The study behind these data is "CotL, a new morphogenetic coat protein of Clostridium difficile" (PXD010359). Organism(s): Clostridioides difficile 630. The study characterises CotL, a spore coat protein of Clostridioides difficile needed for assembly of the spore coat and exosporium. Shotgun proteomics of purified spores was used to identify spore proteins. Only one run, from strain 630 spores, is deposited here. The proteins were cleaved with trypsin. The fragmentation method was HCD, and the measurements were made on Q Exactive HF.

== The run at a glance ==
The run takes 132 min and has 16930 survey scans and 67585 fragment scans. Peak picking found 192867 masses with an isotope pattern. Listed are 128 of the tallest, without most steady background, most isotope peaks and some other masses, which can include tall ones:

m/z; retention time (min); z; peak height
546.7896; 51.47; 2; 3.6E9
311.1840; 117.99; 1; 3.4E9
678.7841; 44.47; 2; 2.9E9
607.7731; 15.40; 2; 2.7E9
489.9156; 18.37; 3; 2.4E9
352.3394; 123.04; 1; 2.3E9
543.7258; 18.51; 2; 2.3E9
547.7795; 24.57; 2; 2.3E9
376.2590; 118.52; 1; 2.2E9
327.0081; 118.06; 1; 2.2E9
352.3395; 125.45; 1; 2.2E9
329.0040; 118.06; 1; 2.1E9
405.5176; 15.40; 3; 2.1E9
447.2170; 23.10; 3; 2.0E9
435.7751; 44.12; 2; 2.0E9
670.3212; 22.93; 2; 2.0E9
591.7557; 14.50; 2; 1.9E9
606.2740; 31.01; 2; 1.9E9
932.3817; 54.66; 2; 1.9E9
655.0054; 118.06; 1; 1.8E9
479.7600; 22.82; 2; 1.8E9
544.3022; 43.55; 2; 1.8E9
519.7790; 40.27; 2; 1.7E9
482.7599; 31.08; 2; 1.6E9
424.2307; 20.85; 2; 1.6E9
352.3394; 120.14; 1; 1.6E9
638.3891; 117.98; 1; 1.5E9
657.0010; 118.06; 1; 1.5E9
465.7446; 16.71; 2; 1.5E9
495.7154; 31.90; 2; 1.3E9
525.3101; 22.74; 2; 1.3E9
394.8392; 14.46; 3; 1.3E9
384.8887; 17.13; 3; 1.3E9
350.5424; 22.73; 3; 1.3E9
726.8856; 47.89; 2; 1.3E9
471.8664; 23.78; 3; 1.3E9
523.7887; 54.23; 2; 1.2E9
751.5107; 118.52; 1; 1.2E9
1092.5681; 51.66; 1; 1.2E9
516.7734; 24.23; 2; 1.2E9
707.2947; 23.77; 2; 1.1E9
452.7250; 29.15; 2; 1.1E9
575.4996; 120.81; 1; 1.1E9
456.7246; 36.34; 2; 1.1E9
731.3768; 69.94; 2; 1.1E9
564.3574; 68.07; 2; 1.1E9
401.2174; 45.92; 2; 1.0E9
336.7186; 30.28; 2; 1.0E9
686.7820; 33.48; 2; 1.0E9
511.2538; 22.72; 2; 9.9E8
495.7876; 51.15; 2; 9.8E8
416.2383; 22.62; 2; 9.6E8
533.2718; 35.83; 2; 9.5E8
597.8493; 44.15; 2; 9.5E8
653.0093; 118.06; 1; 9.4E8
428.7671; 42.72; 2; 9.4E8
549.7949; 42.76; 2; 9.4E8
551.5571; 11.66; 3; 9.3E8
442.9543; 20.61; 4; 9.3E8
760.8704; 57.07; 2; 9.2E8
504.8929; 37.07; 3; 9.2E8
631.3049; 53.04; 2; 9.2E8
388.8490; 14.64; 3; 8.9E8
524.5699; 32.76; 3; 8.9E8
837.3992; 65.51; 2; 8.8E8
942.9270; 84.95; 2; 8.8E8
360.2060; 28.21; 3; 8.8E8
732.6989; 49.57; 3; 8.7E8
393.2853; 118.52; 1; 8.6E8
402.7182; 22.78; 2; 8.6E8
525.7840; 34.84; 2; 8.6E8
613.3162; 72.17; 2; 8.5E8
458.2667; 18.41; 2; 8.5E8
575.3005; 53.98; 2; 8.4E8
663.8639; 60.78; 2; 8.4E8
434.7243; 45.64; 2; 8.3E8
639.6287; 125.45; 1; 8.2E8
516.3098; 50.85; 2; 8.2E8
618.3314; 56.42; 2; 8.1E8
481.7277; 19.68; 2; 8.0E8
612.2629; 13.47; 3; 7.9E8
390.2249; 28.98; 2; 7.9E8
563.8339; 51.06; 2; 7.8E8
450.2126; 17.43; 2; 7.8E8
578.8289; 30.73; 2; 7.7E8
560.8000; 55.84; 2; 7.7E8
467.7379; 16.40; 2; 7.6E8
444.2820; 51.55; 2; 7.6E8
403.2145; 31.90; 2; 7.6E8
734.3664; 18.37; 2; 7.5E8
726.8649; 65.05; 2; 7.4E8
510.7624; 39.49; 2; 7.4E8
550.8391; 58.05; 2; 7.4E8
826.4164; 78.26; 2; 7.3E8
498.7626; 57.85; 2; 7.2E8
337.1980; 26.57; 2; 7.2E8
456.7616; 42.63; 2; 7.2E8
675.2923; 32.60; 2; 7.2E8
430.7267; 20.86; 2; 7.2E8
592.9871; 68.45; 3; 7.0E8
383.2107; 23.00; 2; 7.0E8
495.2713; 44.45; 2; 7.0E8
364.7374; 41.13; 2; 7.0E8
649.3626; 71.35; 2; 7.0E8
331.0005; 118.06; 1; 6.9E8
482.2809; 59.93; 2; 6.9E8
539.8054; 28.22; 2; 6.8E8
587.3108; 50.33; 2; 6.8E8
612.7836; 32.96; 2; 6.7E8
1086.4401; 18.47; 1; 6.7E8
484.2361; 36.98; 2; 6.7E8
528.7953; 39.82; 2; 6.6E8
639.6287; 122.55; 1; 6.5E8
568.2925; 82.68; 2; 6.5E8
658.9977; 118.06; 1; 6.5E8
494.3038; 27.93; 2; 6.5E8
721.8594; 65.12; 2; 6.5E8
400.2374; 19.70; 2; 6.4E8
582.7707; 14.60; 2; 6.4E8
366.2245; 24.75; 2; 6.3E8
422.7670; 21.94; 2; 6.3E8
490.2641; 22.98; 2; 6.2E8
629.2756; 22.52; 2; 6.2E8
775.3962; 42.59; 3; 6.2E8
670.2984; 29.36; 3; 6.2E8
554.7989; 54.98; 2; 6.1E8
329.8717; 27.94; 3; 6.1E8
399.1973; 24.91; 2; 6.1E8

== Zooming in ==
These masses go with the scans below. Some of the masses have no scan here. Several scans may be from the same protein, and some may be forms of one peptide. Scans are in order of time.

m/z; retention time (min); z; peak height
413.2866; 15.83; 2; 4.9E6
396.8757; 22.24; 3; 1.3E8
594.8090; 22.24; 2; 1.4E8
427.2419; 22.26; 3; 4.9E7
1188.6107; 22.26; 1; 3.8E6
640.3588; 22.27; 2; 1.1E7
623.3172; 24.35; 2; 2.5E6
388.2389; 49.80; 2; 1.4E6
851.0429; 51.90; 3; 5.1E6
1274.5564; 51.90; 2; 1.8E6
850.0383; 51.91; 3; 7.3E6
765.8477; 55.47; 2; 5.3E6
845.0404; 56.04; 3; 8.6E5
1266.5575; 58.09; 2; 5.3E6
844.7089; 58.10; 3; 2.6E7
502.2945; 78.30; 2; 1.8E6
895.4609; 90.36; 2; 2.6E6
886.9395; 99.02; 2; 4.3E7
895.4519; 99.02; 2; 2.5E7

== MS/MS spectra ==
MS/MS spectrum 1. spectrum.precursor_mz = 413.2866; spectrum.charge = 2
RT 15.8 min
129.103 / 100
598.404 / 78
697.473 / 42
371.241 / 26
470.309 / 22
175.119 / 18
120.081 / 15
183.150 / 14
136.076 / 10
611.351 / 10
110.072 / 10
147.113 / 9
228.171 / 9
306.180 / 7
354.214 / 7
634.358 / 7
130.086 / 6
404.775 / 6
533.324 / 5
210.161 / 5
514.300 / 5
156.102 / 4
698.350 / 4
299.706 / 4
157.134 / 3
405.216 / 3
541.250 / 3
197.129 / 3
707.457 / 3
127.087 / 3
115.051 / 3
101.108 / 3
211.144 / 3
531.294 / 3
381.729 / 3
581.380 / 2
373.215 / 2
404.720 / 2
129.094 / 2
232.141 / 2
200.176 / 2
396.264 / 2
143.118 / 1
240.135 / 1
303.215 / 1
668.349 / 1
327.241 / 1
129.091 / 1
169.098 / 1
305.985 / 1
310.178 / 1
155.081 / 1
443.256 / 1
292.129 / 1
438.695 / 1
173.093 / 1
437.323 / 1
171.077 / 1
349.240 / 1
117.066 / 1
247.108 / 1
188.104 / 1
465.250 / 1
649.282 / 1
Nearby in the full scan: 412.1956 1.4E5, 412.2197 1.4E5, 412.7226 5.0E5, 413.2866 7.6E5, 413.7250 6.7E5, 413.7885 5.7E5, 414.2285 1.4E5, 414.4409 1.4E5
Peptide: KVKVPVR, high, 99%
Source protein: Glutamate synthase (aspB1, Q18C58)
Labelled peaks: 101.108 a1, 175.119 y1, 197.129 int VP, 200.176 a2, 210.161 b2-H2O, 211.144 b2-NH3, 228.171 b2, 299.706 y5²⁺, 327.241 int VKV, 349.240 y6²⁺, 354.214 y3-NH3, 371.241 y3, 404.775 prec-NH3²⁺, 437.323 b4-H2O, 470.309 y4, 581.380 y5-NH3, 598.404 y5, 697.473 y6

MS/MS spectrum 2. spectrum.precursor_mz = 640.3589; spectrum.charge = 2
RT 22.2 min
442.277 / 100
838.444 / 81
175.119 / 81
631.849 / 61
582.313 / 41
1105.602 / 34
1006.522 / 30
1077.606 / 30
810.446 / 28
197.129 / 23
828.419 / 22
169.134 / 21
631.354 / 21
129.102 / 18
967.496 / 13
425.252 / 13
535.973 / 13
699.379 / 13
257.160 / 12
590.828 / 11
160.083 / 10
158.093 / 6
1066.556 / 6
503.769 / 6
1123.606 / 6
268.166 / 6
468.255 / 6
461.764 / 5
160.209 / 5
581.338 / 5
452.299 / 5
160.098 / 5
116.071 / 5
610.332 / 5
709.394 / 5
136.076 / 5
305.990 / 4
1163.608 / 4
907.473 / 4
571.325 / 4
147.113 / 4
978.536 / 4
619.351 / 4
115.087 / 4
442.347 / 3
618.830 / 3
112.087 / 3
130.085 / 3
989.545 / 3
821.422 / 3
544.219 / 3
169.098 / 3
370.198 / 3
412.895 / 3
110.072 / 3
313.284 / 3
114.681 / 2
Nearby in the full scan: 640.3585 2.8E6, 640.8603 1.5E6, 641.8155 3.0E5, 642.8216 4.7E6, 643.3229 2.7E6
Peptide: VPVREQEPAVR, high, 99%
Source protein: Glutamate synthase (aspB1, Q18C58)
Labelled peaks: 112.087 imm R-NH3, 158.093 y1-NH3, 169.098 int PA, 169.134 a2, 175.119 y1, 197.129 b2, 257.160 y2-NH3, 268.166 int PAV, 425.252 y4-NH3, 442.277 y4, 452.299 b4, 468.255 b8²⁺, 503.769 b9²⁺, 571.325 y5, 581.338 b5, 582.313 y10-NH3²⁺, 590.828 y10²⁺, 610.332 int PVREQ, 631.354 prec-H2O²⁺, 631.849 prec-NH3²⁺, 699.379 y6, 709.394 b6, 810.446 a7, 821.422 b7-NH3, 828.419 y7, 838.444 b7, 967.496 y8-NH3, 978.536 a9, 1006.522 b9, 1066.556 y9-NH3, 1077.606 a10, 1105.602 b10, 1163.608 y10-NH3

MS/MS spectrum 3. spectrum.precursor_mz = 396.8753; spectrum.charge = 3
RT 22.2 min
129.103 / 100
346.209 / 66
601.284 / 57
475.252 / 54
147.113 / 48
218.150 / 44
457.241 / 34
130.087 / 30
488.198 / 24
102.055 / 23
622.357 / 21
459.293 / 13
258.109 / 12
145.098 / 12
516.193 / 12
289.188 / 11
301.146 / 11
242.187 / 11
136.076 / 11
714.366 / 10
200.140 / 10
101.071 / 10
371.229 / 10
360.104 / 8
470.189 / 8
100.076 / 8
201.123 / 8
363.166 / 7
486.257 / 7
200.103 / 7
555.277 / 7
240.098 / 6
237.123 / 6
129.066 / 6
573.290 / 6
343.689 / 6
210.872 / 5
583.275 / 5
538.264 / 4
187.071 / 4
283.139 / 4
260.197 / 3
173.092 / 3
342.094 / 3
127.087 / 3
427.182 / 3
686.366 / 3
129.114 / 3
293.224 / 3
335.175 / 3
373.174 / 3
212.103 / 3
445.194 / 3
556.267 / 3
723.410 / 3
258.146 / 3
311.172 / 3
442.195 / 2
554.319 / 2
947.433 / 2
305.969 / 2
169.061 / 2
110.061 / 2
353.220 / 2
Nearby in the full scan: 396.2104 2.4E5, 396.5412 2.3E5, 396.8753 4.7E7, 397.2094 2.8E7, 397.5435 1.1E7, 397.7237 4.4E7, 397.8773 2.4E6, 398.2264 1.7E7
Peptide: IKEDDIEGAAK, high, 99%
Source protein: Glutamate synthase (aspB1, Q18C58)
Labelled peaks: 101.071 int GA-CO, 102.055 imm E, 129.066 int GA, 129.103 y1-H2O, 130.087 y1-NH3, 145.098 y3²⁺, 147.113 y1, 169.061 int EG-H2O, 187.071 int EG, 200.103 int GAA, 200.140 y2-H2O, 201.123 y2-NH3, 218.150 y2, 240.098 int EGA-H2O, 242.187 b2, 258.109 int EGA, 258.146 int KE, 289.188 y3, 301.146 b5²⁺, 342.094 int EDD-H2O, 346.209 y4, 353.220 b3-H2O, 360.104 int EDD, 371.229 b3, 373.174 int KED, 457.241 y5-H2O, 475.252 y5, 486.257 b4, 488.198 int KEDD, 538.264 y10²⁺, 573.290 a5, 583.275 b5-H2O, 601.284 b5, 714.366 b6, 947.433 y9

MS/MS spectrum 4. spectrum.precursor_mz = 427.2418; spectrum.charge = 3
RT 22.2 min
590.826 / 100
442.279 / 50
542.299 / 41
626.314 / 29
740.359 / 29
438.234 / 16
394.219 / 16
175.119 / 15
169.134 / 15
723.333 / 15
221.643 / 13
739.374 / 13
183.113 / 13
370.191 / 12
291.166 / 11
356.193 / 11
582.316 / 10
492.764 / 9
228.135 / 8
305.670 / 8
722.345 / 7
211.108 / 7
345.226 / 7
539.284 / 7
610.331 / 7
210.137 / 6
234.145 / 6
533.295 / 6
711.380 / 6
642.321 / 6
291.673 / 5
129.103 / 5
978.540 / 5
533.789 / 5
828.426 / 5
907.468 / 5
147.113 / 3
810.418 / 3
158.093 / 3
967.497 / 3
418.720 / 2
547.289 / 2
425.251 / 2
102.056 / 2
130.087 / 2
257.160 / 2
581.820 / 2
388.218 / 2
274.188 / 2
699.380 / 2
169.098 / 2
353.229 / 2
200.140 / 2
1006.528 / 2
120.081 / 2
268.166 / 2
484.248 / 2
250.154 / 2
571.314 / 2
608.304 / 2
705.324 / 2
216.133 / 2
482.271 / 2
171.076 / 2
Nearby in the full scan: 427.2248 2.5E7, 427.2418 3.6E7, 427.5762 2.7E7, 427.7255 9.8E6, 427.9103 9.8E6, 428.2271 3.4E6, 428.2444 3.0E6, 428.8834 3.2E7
Same neutral mass as scan 2, at another charge and at about the same time. The peaks in common include scan 2's b9, y1, y4, y5, y6, y7 and y10²⁺.
Peptide: VPVREQEPAVR, high, 99%
Source protein: Glutamate synthase (aspB1, Q18C58)
Labelled peaks: 102.056 imm E, 158.093 y1-NH3, 169.098 int PA, 169.134 a2, 175.119 y1, 221.643 y4²⁺, 257.160 y2-NH3, 268.166 int PAV, 274.188 y2, 345.226 y3, 353.229 int PVR, 394.219 y10³⁺, 425.251 y4-NH3, 442.279 y4, 482.271 int PVRE, 484.248 y8-NH3²⁺, 492.764 y8²⁺, 533.295 y9-H2O²⁺, 533.789 y9-NH3²⁺, 542.299 y9²⁺, 571.314 y5, 581.820 y10-H2O²⁺, 582.316 y10-NH3²⁺, 590.826 y10²⁺, 610.331 int PVREQ, 699.380 y6, 739.374 int PVREQE, 810.418 y7-H2O, 828.426 y7, 967.497 y8-NH3, 978.540 a9, 1006.528 b9
Probably mixed in: LNSTFGSK (2+, m/z 427.22): 147.113 y1, 228.135 b2, 234.145 y2, 291.166 y3, 438.234 y4, 539.284 y5, 626.314 y6, 740.359 y7

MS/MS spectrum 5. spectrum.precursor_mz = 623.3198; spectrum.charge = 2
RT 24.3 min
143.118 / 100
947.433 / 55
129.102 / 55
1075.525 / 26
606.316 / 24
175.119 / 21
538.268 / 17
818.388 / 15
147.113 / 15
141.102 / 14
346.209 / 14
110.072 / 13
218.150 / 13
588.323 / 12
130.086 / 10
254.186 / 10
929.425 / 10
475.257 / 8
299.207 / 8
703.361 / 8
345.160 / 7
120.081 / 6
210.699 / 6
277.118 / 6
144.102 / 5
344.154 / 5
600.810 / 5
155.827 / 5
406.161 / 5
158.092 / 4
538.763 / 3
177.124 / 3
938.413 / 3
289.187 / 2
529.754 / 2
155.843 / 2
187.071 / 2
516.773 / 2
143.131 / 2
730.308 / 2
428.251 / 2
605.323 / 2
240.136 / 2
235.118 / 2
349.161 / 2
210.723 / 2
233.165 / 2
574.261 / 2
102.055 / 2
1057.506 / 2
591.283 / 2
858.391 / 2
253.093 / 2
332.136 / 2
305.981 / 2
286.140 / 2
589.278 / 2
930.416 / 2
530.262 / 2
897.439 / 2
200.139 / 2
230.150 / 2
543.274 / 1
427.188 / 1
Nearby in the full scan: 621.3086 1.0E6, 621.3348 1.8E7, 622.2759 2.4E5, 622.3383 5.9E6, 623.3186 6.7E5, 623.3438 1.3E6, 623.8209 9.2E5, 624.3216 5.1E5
Relative to scan 3, the neutral mass is about 57.02 Da heavier. The peaks in common include scan 3's y1, y2, y3, y4, y5, y9 and y10²⁺. Shifted by that mass: scan 3's b2 to 299.207, b3 to 428.251, b4 to 543.274.
Peptide: [+57.0215]-IKEDDIEGAAK, fairly high, 85%
Source protein: Glutamate synthase (aspB1, Q18C58)
Labelled peaks: 102.055 imm E, 129.102 y1-H2O, 130.086 y1-NH3, 143.118 a1, 147.113 y1, 187.071 int EG, 200.139 y2-H2O, 218.150 y2, 289.187 y3, 299.207 b2, 346.209 y4, 428.251 b3, 475.257 y5, 529.754 y10-NH3²⁺, 538.268 y10²⁺, 543.274 b4, 703.361 y7, 818.388 y8, 929.425 y9-H2O, 930.416 y9-NH3, 947.433 y9, 1057.506 y10-H2O, 1075.525 y10

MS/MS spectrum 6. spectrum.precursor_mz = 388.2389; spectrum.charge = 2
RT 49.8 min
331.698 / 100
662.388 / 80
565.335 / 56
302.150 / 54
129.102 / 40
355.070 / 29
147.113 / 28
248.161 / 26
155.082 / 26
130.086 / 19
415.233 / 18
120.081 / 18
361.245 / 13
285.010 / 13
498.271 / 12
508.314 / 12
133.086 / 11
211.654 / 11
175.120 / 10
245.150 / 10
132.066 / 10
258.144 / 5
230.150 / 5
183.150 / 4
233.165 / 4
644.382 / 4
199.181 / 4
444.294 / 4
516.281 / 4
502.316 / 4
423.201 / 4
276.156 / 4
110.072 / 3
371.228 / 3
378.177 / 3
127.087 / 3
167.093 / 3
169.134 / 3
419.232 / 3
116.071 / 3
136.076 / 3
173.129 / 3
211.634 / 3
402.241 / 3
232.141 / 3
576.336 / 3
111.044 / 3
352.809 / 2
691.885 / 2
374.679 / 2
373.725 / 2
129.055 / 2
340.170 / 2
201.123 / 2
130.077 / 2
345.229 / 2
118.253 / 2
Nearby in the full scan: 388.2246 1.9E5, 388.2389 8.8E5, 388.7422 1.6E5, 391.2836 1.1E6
Peptide: IPGFITK, high, 99%
Source protein: Glutamate synthase (aspB1, Q18C58)
Labelled peaks: 120.081 imm F, 127.087 int PG-CO, 129.102 y1-H2O, 130.086 y1-NH3, 147.113 y1, 155.082 int PG, 183.150 a2, 230.150 y2-H2O, 248.161 y2, 302.150 int PGF, 331.698 y6²⁺, 361.245 y3, 415.233 b4, 419.232 int GFIT, 508.314 y4, 516.281 int PGFIT, 565.335 y5, 644.382 y6-H2O, 662.388 y6

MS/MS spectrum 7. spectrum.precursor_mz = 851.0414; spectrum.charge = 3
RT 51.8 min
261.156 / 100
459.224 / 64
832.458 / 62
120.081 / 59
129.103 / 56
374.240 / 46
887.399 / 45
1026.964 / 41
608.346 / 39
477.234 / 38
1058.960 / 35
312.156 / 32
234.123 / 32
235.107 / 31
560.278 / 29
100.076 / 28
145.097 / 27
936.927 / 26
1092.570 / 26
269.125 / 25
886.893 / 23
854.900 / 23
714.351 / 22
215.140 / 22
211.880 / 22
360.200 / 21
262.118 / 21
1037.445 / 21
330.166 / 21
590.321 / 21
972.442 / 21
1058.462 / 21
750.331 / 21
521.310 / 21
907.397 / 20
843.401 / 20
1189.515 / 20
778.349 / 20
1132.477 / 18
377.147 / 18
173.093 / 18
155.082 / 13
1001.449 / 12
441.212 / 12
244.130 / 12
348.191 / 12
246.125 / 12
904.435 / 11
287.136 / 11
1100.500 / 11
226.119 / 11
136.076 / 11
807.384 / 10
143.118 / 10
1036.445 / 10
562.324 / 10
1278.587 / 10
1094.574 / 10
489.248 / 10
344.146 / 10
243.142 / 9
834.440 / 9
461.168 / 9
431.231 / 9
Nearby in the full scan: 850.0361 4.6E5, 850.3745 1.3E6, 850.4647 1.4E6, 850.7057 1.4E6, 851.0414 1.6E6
Peptide: ATNFDEVC[+57.0215]LGYN[+0.9840]KEEAM[+15.9949]AEANR as its M+2 isotope, fairly high, 85%
Source protein: Glutamate synthase (aspB1, Q18C58)
Labelled peaks: 120.081 imm F, 136.076 imm Y, 145.097 a2, 155.082 b2-H2O, 173.093 b2, 269.125 b3-H2O, 287.136 b3, 344.146 int DEV, 360.200 y3, 377.147 int NFD, 489.248 y4, 560.278 y5, 714.351 y7-CH4SO, 750.331 y13²⁺, 778.349 y7, 843.401 y8-CH4SO, 886.893 y15²⁺, 887.399 y15²⁺ 13C, 907.397 y8, 972.442 y9-CH4SO, 1036.445 y9, 1037.445 y9 13C, 1058.462 y18²⁺, 1058.960 y18²⁺ 13C

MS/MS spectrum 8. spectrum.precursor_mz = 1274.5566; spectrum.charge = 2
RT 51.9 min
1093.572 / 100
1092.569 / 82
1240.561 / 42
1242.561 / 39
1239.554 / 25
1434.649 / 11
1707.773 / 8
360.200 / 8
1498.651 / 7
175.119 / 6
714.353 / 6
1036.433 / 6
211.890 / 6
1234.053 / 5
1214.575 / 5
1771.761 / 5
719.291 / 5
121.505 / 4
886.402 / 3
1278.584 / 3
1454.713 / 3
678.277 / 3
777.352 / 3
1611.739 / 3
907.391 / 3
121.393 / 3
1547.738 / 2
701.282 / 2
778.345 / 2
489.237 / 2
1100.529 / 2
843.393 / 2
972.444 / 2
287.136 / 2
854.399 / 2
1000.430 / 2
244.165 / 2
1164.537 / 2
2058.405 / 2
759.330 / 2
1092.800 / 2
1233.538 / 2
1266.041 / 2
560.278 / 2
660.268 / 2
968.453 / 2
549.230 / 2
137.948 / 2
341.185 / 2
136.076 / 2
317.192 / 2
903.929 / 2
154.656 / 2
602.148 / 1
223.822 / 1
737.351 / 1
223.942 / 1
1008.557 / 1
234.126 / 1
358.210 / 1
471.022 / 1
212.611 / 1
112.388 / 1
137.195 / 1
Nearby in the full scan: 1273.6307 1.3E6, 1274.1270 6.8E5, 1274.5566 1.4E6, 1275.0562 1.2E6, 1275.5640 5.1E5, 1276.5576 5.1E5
Peptide: ATNFDEVC[+57.0215]LGYNKEEAM[+15.9949]AEANR, high, 99%
Source protein: Glutamate synthase (aspB1, Q18C58)
Labelled peaks: 136.076 imm Y, 175.119 y1, 287.136 b3, 360.200 y3, 489.237 y4, 549.230 b5, 560.278 y5, 660.268 b6-H2O, 678.277 b6, 714.353 y7-CH4SO, 759.330 b7-H2O, 777.352 b7, 778.345 y7, 843.393 y8-CH4SO, 886.402 y15²⁺, 907.391 y8, 968.453 y17-CH4SO²⁺, 972.444 y9-CH4SO, 1000.430 y17²⁺, 1036.433 y9, 1100.529 y10-CH4SO, 1164.537 y10, 1214.575 y11-CH4SO, 1242.561 prec-CH4SO²⁺, 1266.041 prec-NH3²⁺, 1278.584 y11, 1498.651 y13, 1547.738 y14-CH4SO, 1611.739 y14, 1707.773 y15-CH4SO, 1771.761 y15

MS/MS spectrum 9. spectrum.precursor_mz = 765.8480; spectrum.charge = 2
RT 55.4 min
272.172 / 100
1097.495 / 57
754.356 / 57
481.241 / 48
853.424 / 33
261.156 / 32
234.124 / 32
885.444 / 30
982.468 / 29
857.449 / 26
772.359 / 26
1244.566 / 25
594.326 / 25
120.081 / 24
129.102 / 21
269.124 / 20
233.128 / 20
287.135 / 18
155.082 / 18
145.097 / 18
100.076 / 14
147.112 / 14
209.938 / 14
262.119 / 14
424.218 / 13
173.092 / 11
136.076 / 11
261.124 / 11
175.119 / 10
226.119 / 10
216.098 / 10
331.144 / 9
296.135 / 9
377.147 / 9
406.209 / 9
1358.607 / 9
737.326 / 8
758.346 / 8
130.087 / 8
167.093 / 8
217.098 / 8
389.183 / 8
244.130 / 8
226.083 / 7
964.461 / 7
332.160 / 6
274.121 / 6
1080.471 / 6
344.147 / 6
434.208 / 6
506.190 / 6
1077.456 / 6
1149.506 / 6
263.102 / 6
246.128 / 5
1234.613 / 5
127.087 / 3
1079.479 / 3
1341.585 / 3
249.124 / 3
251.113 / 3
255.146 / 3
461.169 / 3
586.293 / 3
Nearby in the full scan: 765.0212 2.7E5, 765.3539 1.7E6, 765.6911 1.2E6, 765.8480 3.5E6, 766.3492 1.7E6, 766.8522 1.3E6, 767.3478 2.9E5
Relative to scan 8, the neutral mass is about 1017.42 Da lighter. Recurring here: that scan's b3. Shifted by that mass: that scan's y13 to 481.241 (y4 here), y14 to 594.326 (y5 here), y15 to 754.356 (y6 here).
Peptide: ATNFDEVC[+57.0215]LGYNK, high, 99%
Source protein: Glutamate synthase (aspB1, Q18C58)
Labelled peaks: 120.081 imm F, 129.102 y1-H2O, 130.087 y1-NH3, 136.076 imm Y, 145.097 a2, 147.112 y1, 155.082 b2-H2O, 173.092 b2, 216.098 int TN, 234.124 int NF-CO, 244.130 y2-NH3, 246.128 int C[+57.0215]L-CO, 261.156 y2, 262.119 int NF, 263.102 int FD, 269.124 b3-H2O, 274.121 int C[+57.0215]L, 287.135 b3, 331.144 int C[+57.0215]LG, 344.147 int DEV, 377.147 int NFD, 406.209 y3-H2O, 424.218 y3, 434.208 b4, 481.241 y4, 506.190 int NFDE, 594.326 y5, 737.326 y6-NH3, 754.356 y6, 853.424 y7, 964.461 y8-H2O, 982.468 y8, 1079.479 y9-H2O, 1080.471 y9-NH3, 1097.495 y9, 1244.566 y10, 1341.585 y11-NH3, 1358.607 y11

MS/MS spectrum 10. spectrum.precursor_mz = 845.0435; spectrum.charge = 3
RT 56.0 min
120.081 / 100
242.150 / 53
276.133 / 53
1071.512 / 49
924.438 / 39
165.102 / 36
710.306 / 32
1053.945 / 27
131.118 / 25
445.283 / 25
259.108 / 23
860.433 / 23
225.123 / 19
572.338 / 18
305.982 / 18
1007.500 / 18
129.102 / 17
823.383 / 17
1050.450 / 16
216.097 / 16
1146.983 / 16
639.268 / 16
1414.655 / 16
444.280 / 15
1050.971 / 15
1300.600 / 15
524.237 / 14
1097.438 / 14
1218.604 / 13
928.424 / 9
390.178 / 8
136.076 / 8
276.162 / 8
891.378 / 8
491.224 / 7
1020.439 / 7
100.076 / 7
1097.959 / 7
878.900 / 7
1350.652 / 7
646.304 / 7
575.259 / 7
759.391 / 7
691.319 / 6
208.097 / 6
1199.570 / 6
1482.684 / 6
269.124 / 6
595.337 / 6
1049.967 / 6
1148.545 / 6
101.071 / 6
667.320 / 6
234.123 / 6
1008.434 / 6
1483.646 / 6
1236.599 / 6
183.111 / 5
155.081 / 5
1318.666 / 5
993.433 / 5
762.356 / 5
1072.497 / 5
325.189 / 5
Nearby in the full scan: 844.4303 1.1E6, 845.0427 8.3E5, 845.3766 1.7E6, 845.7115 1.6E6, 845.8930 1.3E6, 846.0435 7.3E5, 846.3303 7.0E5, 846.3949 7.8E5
Peptide: ATNFDEVC[+57.0215]LGYNKEEAMAEANR as its M+1 isotope, medium, 75% or ATNFDEVC[+57.0215]LGYN[+0.9840]KEEAMAEANR, very low, 10%
Source protein: Glutamate synthase (aspB1, Q18C58)
Labelled peaks under the best match: 120.081 imm F, 136.076 imm Y, 155.081 b2-H2O, 269.124 b3-H2O, 691.319 y6, 762.356 y7, 1020.439 y9, 1049.967 y18²⁺, 1050.450 b9, 1148.545 y10, 1482.684 y13

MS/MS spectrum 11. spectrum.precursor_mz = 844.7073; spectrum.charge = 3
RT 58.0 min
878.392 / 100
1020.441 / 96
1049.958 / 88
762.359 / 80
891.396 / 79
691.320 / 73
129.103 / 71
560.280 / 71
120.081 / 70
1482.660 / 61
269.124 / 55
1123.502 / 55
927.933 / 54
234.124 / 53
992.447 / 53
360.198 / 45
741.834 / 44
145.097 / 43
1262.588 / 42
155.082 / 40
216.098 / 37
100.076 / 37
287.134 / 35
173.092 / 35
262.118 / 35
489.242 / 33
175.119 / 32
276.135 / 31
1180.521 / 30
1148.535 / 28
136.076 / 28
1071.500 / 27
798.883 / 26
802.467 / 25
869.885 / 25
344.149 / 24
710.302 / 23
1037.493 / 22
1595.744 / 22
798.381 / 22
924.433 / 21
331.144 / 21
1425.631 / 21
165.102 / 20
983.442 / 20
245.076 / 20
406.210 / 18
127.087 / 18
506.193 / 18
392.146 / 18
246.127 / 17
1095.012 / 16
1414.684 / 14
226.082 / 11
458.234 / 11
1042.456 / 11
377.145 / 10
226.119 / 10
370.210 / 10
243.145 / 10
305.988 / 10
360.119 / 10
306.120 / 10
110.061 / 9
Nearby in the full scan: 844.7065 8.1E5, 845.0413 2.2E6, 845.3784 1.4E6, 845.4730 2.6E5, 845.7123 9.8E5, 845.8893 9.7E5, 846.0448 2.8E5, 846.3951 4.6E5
Against scan 8, this peptide measures about 16.00 Da lighter. The peaks in common include scan 8's b3, y1, y3, y4 and y5. Moved by the same mass: scan 8's y7 to 762.359, y8 to 891.396, y9 to 1020.441, y10 to 1148.535, y11 to 1262.588.
Peptide: ATNFDEVC[+57.0215]LGYNKEEAMAEANR, high, 99%
Source protein: Glutamate synthase (aspB1, Q18C58)
Labelled peaks: 120.081 imm F, 136.076 imm Y, 145.097 a2, 155.082 b2-H2O, 173.092 b2, 175.119 y1, 216.098 int TN, 234.124 int NF-CO, 243.145 int NK, 245.076 int DE, 262.118 int NF, 269.124 b3-H2O, 287.134 b3, 331.144 int C[+57.0215]LG, 360.198 y3, 377.145 int NFD, 392.146 int FDE, 406.210 int YNK, 489.242 y4, 560.280 y5, 691.320 y6, 741.834 y13²⁺, 762.359 y7, 798.381 y14²⁺, 798.883 y14²⁺ 13C, 869.885 y15-NH3²⁺, 878.392 y15²⁺, 891.396 y8, 927.933 y16²⁺, 983.442 y17-H2O²⁺, 992.447 y17²⁺, 1020.441 y9, 1049.958 y18²⁺, 1123.502 y19²⁺, 1148.535 y10, 1180.521 y20²⁺, 1262.588 y11, 1425.631 y12, 1482.660 y13, 1595.744 y14

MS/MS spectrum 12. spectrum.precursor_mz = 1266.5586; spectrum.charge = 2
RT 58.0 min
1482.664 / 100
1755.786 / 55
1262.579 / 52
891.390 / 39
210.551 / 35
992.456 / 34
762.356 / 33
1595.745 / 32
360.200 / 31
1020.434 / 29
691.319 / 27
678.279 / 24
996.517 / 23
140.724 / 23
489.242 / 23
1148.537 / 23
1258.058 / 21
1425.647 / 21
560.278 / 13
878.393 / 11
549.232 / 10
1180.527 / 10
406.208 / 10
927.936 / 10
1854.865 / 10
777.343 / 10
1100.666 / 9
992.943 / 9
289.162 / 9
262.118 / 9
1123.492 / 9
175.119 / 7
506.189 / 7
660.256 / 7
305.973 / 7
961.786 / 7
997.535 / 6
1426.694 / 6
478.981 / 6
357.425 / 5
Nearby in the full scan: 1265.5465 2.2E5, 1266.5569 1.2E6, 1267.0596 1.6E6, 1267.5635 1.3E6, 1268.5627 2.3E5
The same neutral mass as scan 11, in a different charge state and at about the same time. Recurring here: scan 11's y12, y13, y14, y15²⁺, y16²⁺, y17²⁺, y19²⁺ and y20²⁺.
Peptide: ATNFDEVC[+57.0215]LGYNKEEAMAEANR, high, 99%
Source protein: Glutamate synthase (aspB1, Q18C58)
Labelled peaks: 175.119 y1, 262.118 int NF, 289.162 y2, 360.200 y3, 406.208 int YNK, 489.242 y4, 506.189 int NFDE, 549.232 b5, 560.278 y5, 660.256 b6-H2O, 678.279 b6, 691.319 y6, 762.356 y7, 777.343 b7, 878.393 y15²⁺, 891.390 y8, 927.936 y16²⁺, 992.456 y17²⁺, 1020.434 y9, 1123.492 y19²⁺, 1148.537 y10, 1180.527 y20²⁺, 1258.058 prec-NH3²⁺, 1262.579 y11, 1425.647 y12, 1482.664 y13, 1595.745 y14, 1755.786 y15, 1854.865 y16

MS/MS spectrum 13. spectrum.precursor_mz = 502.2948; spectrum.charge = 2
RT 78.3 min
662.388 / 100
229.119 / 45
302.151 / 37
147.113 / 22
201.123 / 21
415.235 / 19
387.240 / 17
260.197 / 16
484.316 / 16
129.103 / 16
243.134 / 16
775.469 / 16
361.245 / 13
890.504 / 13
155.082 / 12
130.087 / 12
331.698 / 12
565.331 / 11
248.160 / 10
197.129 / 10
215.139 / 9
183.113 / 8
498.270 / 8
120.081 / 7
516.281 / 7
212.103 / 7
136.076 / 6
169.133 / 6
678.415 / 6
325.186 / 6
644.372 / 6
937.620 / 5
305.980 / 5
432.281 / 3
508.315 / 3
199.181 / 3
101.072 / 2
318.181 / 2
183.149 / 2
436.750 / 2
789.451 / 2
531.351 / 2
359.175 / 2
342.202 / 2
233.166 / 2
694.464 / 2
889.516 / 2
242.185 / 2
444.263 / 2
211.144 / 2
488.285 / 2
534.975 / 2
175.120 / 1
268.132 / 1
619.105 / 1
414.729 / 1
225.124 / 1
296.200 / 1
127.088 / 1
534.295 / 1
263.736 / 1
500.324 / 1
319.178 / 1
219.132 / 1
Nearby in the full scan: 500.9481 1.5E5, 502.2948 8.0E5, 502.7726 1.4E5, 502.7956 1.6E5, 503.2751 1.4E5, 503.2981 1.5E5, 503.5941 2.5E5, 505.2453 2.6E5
Against scan 6, this peptide measures about 228.11 Da heavier. The peaks in common include that scan's y1, y2, y3, y4, y5, y6 and y6²⁺.
Peptide: IDIPGFITK, high, 99%
Source protein: Glutamate synthase (aspB1, Q18C58)
Labelled peaks: 120.081 imm F, 127.088 int PG-CO, 129.103 y1-H2O, 130.087 y1-NH3, 147.113 y1, 155.082 int PG, 183.149 int IP-CO, 197.129 int IT-H2O, 201.123 a2, 211.144 int IP, 215.139 int IT, 229.119 b2, 248.160 y2, 302.151 int PGF, 318.181 int GFI, 331.698 y6²⁺, 342.202 b3, 361.245 y3, 415.235 int IPGF, 436.750 y8-H2O²⁺, 508.315 y4, 516.281 int PGFIT, 565.331 y5, 644.372 y6-H2O, 662.388 y6, 775.469 y7, 890.504 y8

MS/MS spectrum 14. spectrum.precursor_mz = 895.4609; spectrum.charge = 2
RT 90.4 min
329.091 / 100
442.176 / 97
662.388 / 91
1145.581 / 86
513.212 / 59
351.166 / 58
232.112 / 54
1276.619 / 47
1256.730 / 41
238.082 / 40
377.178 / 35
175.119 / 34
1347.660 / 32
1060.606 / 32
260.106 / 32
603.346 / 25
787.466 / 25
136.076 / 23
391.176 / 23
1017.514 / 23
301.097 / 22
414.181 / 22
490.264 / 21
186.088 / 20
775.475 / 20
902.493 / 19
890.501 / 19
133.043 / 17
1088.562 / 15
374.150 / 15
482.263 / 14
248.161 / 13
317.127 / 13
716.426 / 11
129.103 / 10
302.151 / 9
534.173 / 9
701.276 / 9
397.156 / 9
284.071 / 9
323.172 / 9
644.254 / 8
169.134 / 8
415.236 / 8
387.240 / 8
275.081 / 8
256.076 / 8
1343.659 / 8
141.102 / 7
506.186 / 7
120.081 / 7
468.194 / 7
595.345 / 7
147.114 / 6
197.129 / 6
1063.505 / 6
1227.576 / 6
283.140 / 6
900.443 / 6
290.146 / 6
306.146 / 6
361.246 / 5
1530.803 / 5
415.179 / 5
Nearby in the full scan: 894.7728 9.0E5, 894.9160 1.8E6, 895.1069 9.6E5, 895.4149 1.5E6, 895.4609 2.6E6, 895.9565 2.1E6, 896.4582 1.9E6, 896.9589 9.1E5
Compared with scan 13, the neutral mass is about 786.33 Da heavier. Shared peaks include scan 13's y1, y2, y3, y6, y7 and y8.
Peptide: C[+57.0215]VGGC[+57.0215]PVGIDIPGFITK, fairly high, 90%
Source protein: Glutamate synthase (aspB1, Q18C58)
Labelled peaks: 120.081 imm F, 129.103 y1-H2O, 133.043 a1, 147.114 y1, 232.112 a2, 248.161 y2, 260.106 b2, 275.081 int GGC[+57.0215], 302.151 int PGF, 317.127 b3, 361.246 y3, 374.150 b4, 414.181 int GC[+57.0215]PV, 415.236 int IPGF, 482.263 int PVGID, 595.345 int PVGIDI, 662.388 y6, 775.475 y7, 890.501 y8, 1060.606 y10, 1256.730 y12, 1530.803 y15

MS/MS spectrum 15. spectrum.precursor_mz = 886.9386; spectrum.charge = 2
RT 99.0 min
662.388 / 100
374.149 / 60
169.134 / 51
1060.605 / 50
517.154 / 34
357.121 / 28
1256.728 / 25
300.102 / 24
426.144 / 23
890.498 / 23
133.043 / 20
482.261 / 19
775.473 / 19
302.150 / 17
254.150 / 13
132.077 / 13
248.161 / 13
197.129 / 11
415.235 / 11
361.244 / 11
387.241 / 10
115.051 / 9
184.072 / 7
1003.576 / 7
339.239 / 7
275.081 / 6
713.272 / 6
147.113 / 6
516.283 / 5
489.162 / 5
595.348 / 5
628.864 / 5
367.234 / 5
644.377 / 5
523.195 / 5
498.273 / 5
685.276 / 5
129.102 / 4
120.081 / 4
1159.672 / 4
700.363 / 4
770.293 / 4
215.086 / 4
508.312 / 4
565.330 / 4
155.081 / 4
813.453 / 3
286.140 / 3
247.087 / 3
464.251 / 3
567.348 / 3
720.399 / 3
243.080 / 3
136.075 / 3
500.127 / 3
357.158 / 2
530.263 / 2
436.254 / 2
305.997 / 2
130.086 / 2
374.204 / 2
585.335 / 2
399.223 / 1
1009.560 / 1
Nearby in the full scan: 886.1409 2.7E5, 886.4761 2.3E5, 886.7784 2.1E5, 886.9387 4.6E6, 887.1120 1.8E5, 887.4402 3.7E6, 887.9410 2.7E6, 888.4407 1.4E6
Against scan 14, the neutral mass is about 17.04 Da lighter. Recurring here: that scan's y1, y2, y3, y6, y7, y8, y10 and y12.
Peptide: C[+39.9949]VGGC[+57.0215]PVGIDIPGFITK, medium, 75%
Source protein: Glutamate synthase (aspB1, Q18C58), if the peptide is right
Labelled peaks: 115.051 int GG, 120.081 imm F, 129.102 y1-H2O, 130.086 y1-NH3, 133.043 imm C(cam), 147.113 y1, 155.081 int PG, 169.134 int PV-CO, 197.129 int PV, 215.086 a2, 243.080 b2, 248.161 y2, 254.150 int PVG, 275.081 int GGC[+57.0215], 286.140 int GID, 300.102 b3, 302.150 int PGF, 357.121 b4, 357.158 int C[+57.0215]PV, 361.244 y3, 367.234 int PVGI, 374.149 int VGGC[+57.0215], 399.223 int GIDI, 415.235 int IPGF, 482.261 int PVGID, 489.162 a5, 508.312 y4, 516.283 int PGFIT, 517.154 b5, 565.330 y5, 595.348 int PVGIDI, 628.864 y12²⁺, 644.377 y6-H2O, 662.388 y6, 685.276 a7, 700.363 y13-NH3²⁺, 713.272 b7, 770.293 b8, 775.473 y7, 890.498 y8, 1003.576 y9, 1060.605 y10, 1159.672 y11, 1256.728 y12

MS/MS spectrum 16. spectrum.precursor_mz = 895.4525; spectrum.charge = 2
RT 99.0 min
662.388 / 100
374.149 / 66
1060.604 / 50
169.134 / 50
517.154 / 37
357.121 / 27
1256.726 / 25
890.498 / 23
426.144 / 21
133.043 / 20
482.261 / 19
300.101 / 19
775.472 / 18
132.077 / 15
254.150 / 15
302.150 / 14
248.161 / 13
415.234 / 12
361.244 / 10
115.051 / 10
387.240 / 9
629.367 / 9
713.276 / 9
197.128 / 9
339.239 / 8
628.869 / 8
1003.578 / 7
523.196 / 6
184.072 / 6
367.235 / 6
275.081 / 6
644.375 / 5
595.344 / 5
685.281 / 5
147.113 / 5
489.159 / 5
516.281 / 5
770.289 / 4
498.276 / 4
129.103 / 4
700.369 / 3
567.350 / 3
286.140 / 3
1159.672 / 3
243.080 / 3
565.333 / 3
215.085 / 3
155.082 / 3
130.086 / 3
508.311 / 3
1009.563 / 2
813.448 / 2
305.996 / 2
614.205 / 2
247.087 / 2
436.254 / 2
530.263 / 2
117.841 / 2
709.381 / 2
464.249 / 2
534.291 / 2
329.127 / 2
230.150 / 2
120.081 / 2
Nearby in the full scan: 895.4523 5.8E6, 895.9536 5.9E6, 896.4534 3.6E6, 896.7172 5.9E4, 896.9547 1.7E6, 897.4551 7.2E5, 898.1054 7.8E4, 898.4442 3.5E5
The same precursor as scan 14, but 9 min later. The peaks in common include that scan's y1, y2, y3, y6, y7, y8, y10 and y12.
Peptide: C[+57.0215]VGGC[+57.0215]PVGIDIPGFITK, high, 99%
Source protein: Glutamate synthase (aspB1, Q18C58)
Labelled peaks: 115.051 int GG, 120.081 imm F, 129.103 y1-H2O, 130.086 y1-NH3, 133.043 a1, 147.113 y1, 155.082 int PG, 169.134 int PV-CO, 197.128 int PV, 230.150 y2-H2O, 248.161 y2, 254.150 int PVG, 275.081 int GGC[+57.0215], 286.140 int GID, 302.150 int PGF, 361.244 y3, 367.235 int PVGI, 374.149 b4, 415.234 int IPGF, 482.261 int PVGID, 508.311 y4, 516.281 int PGFIT, 565.333 y5, 595.344 int PVGIDI, 628.869 y12²⁺, 629.367 y12²⁺ 13C, 644.375 y6-H2O, 662.388 y6, 700.369 y13-NH3²⁺, 775.472 y7, 890.498 y8, 1003.578 y9, 1060.604 y10, 1159.672 y11, 1256.726 y12

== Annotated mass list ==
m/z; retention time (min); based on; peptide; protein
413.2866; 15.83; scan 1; KVKVPVR; aspB1
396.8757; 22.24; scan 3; IKEDDIEGAAK; aspB1
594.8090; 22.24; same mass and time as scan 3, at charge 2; IKEDDIEGAAK; aspB1
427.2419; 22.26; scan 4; VPVREQEPAVR; aspB1
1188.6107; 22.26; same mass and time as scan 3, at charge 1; IKEDDIEGAAK; aspB1
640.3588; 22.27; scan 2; VPVREQEPAVR; aspB1
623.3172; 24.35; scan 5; [+57.0215]-IKEDDIEGAAK; aspB1
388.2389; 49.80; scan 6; IPGFITK; aspB1
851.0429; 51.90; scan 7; ATNFDEVC[+57.0215]LGYN[+0.9840]KEEAM[+15.9949]AEANR as its M+2 isotope; aspB1
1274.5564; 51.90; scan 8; ATNFDEVC[+57.0215]LGYNKEEAM[+15.9949]AEANR; aspB1
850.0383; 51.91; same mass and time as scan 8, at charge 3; ATNFDEVC[+57.0215]LGYNKEEAM[+15.9949]AEANR; aspB1
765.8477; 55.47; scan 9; ATNFDEVC[+57.0215]LGYNK; aspB1
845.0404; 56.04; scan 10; ATNFDEVC[+57.0215]LGYNKEEAMAEANR as its M+1 isotope (uncertain); aspB1
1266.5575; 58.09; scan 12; ATNFDEVC[+57.0215]LGYNKEEAMAEANR; aspB1
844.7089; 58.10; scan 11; ATNFDEVC[+57.0215]LGYNKEEAMAEANR; aspB1
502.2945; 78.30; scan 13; IDIPGFITK; aspB1
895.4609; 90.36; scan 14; C[+57.0215]VGGC[+57.0215]PVGIDIPGFITK; aspB1
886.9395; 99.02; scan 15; C[+39.9949]VGGC[+57.0215]PVGIDIPGFITK (uncertain); aspB1, if the peptide is right
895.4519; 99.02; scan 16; C[+57.0215]VGGC[+57.0215]PVGIDIPGFITK; aspB1

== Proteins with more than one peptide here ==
- Scans 1, 2, 3, 4, 5, 6, 7, 8, 9, 10, 11, 12, 13, 14 and 16: 8 peptides of Glutamate synthase (aspB1, Q18C58). These scans cover residues 5-40 and 49-76 of its 464 residues. Scan 15 may belong here too.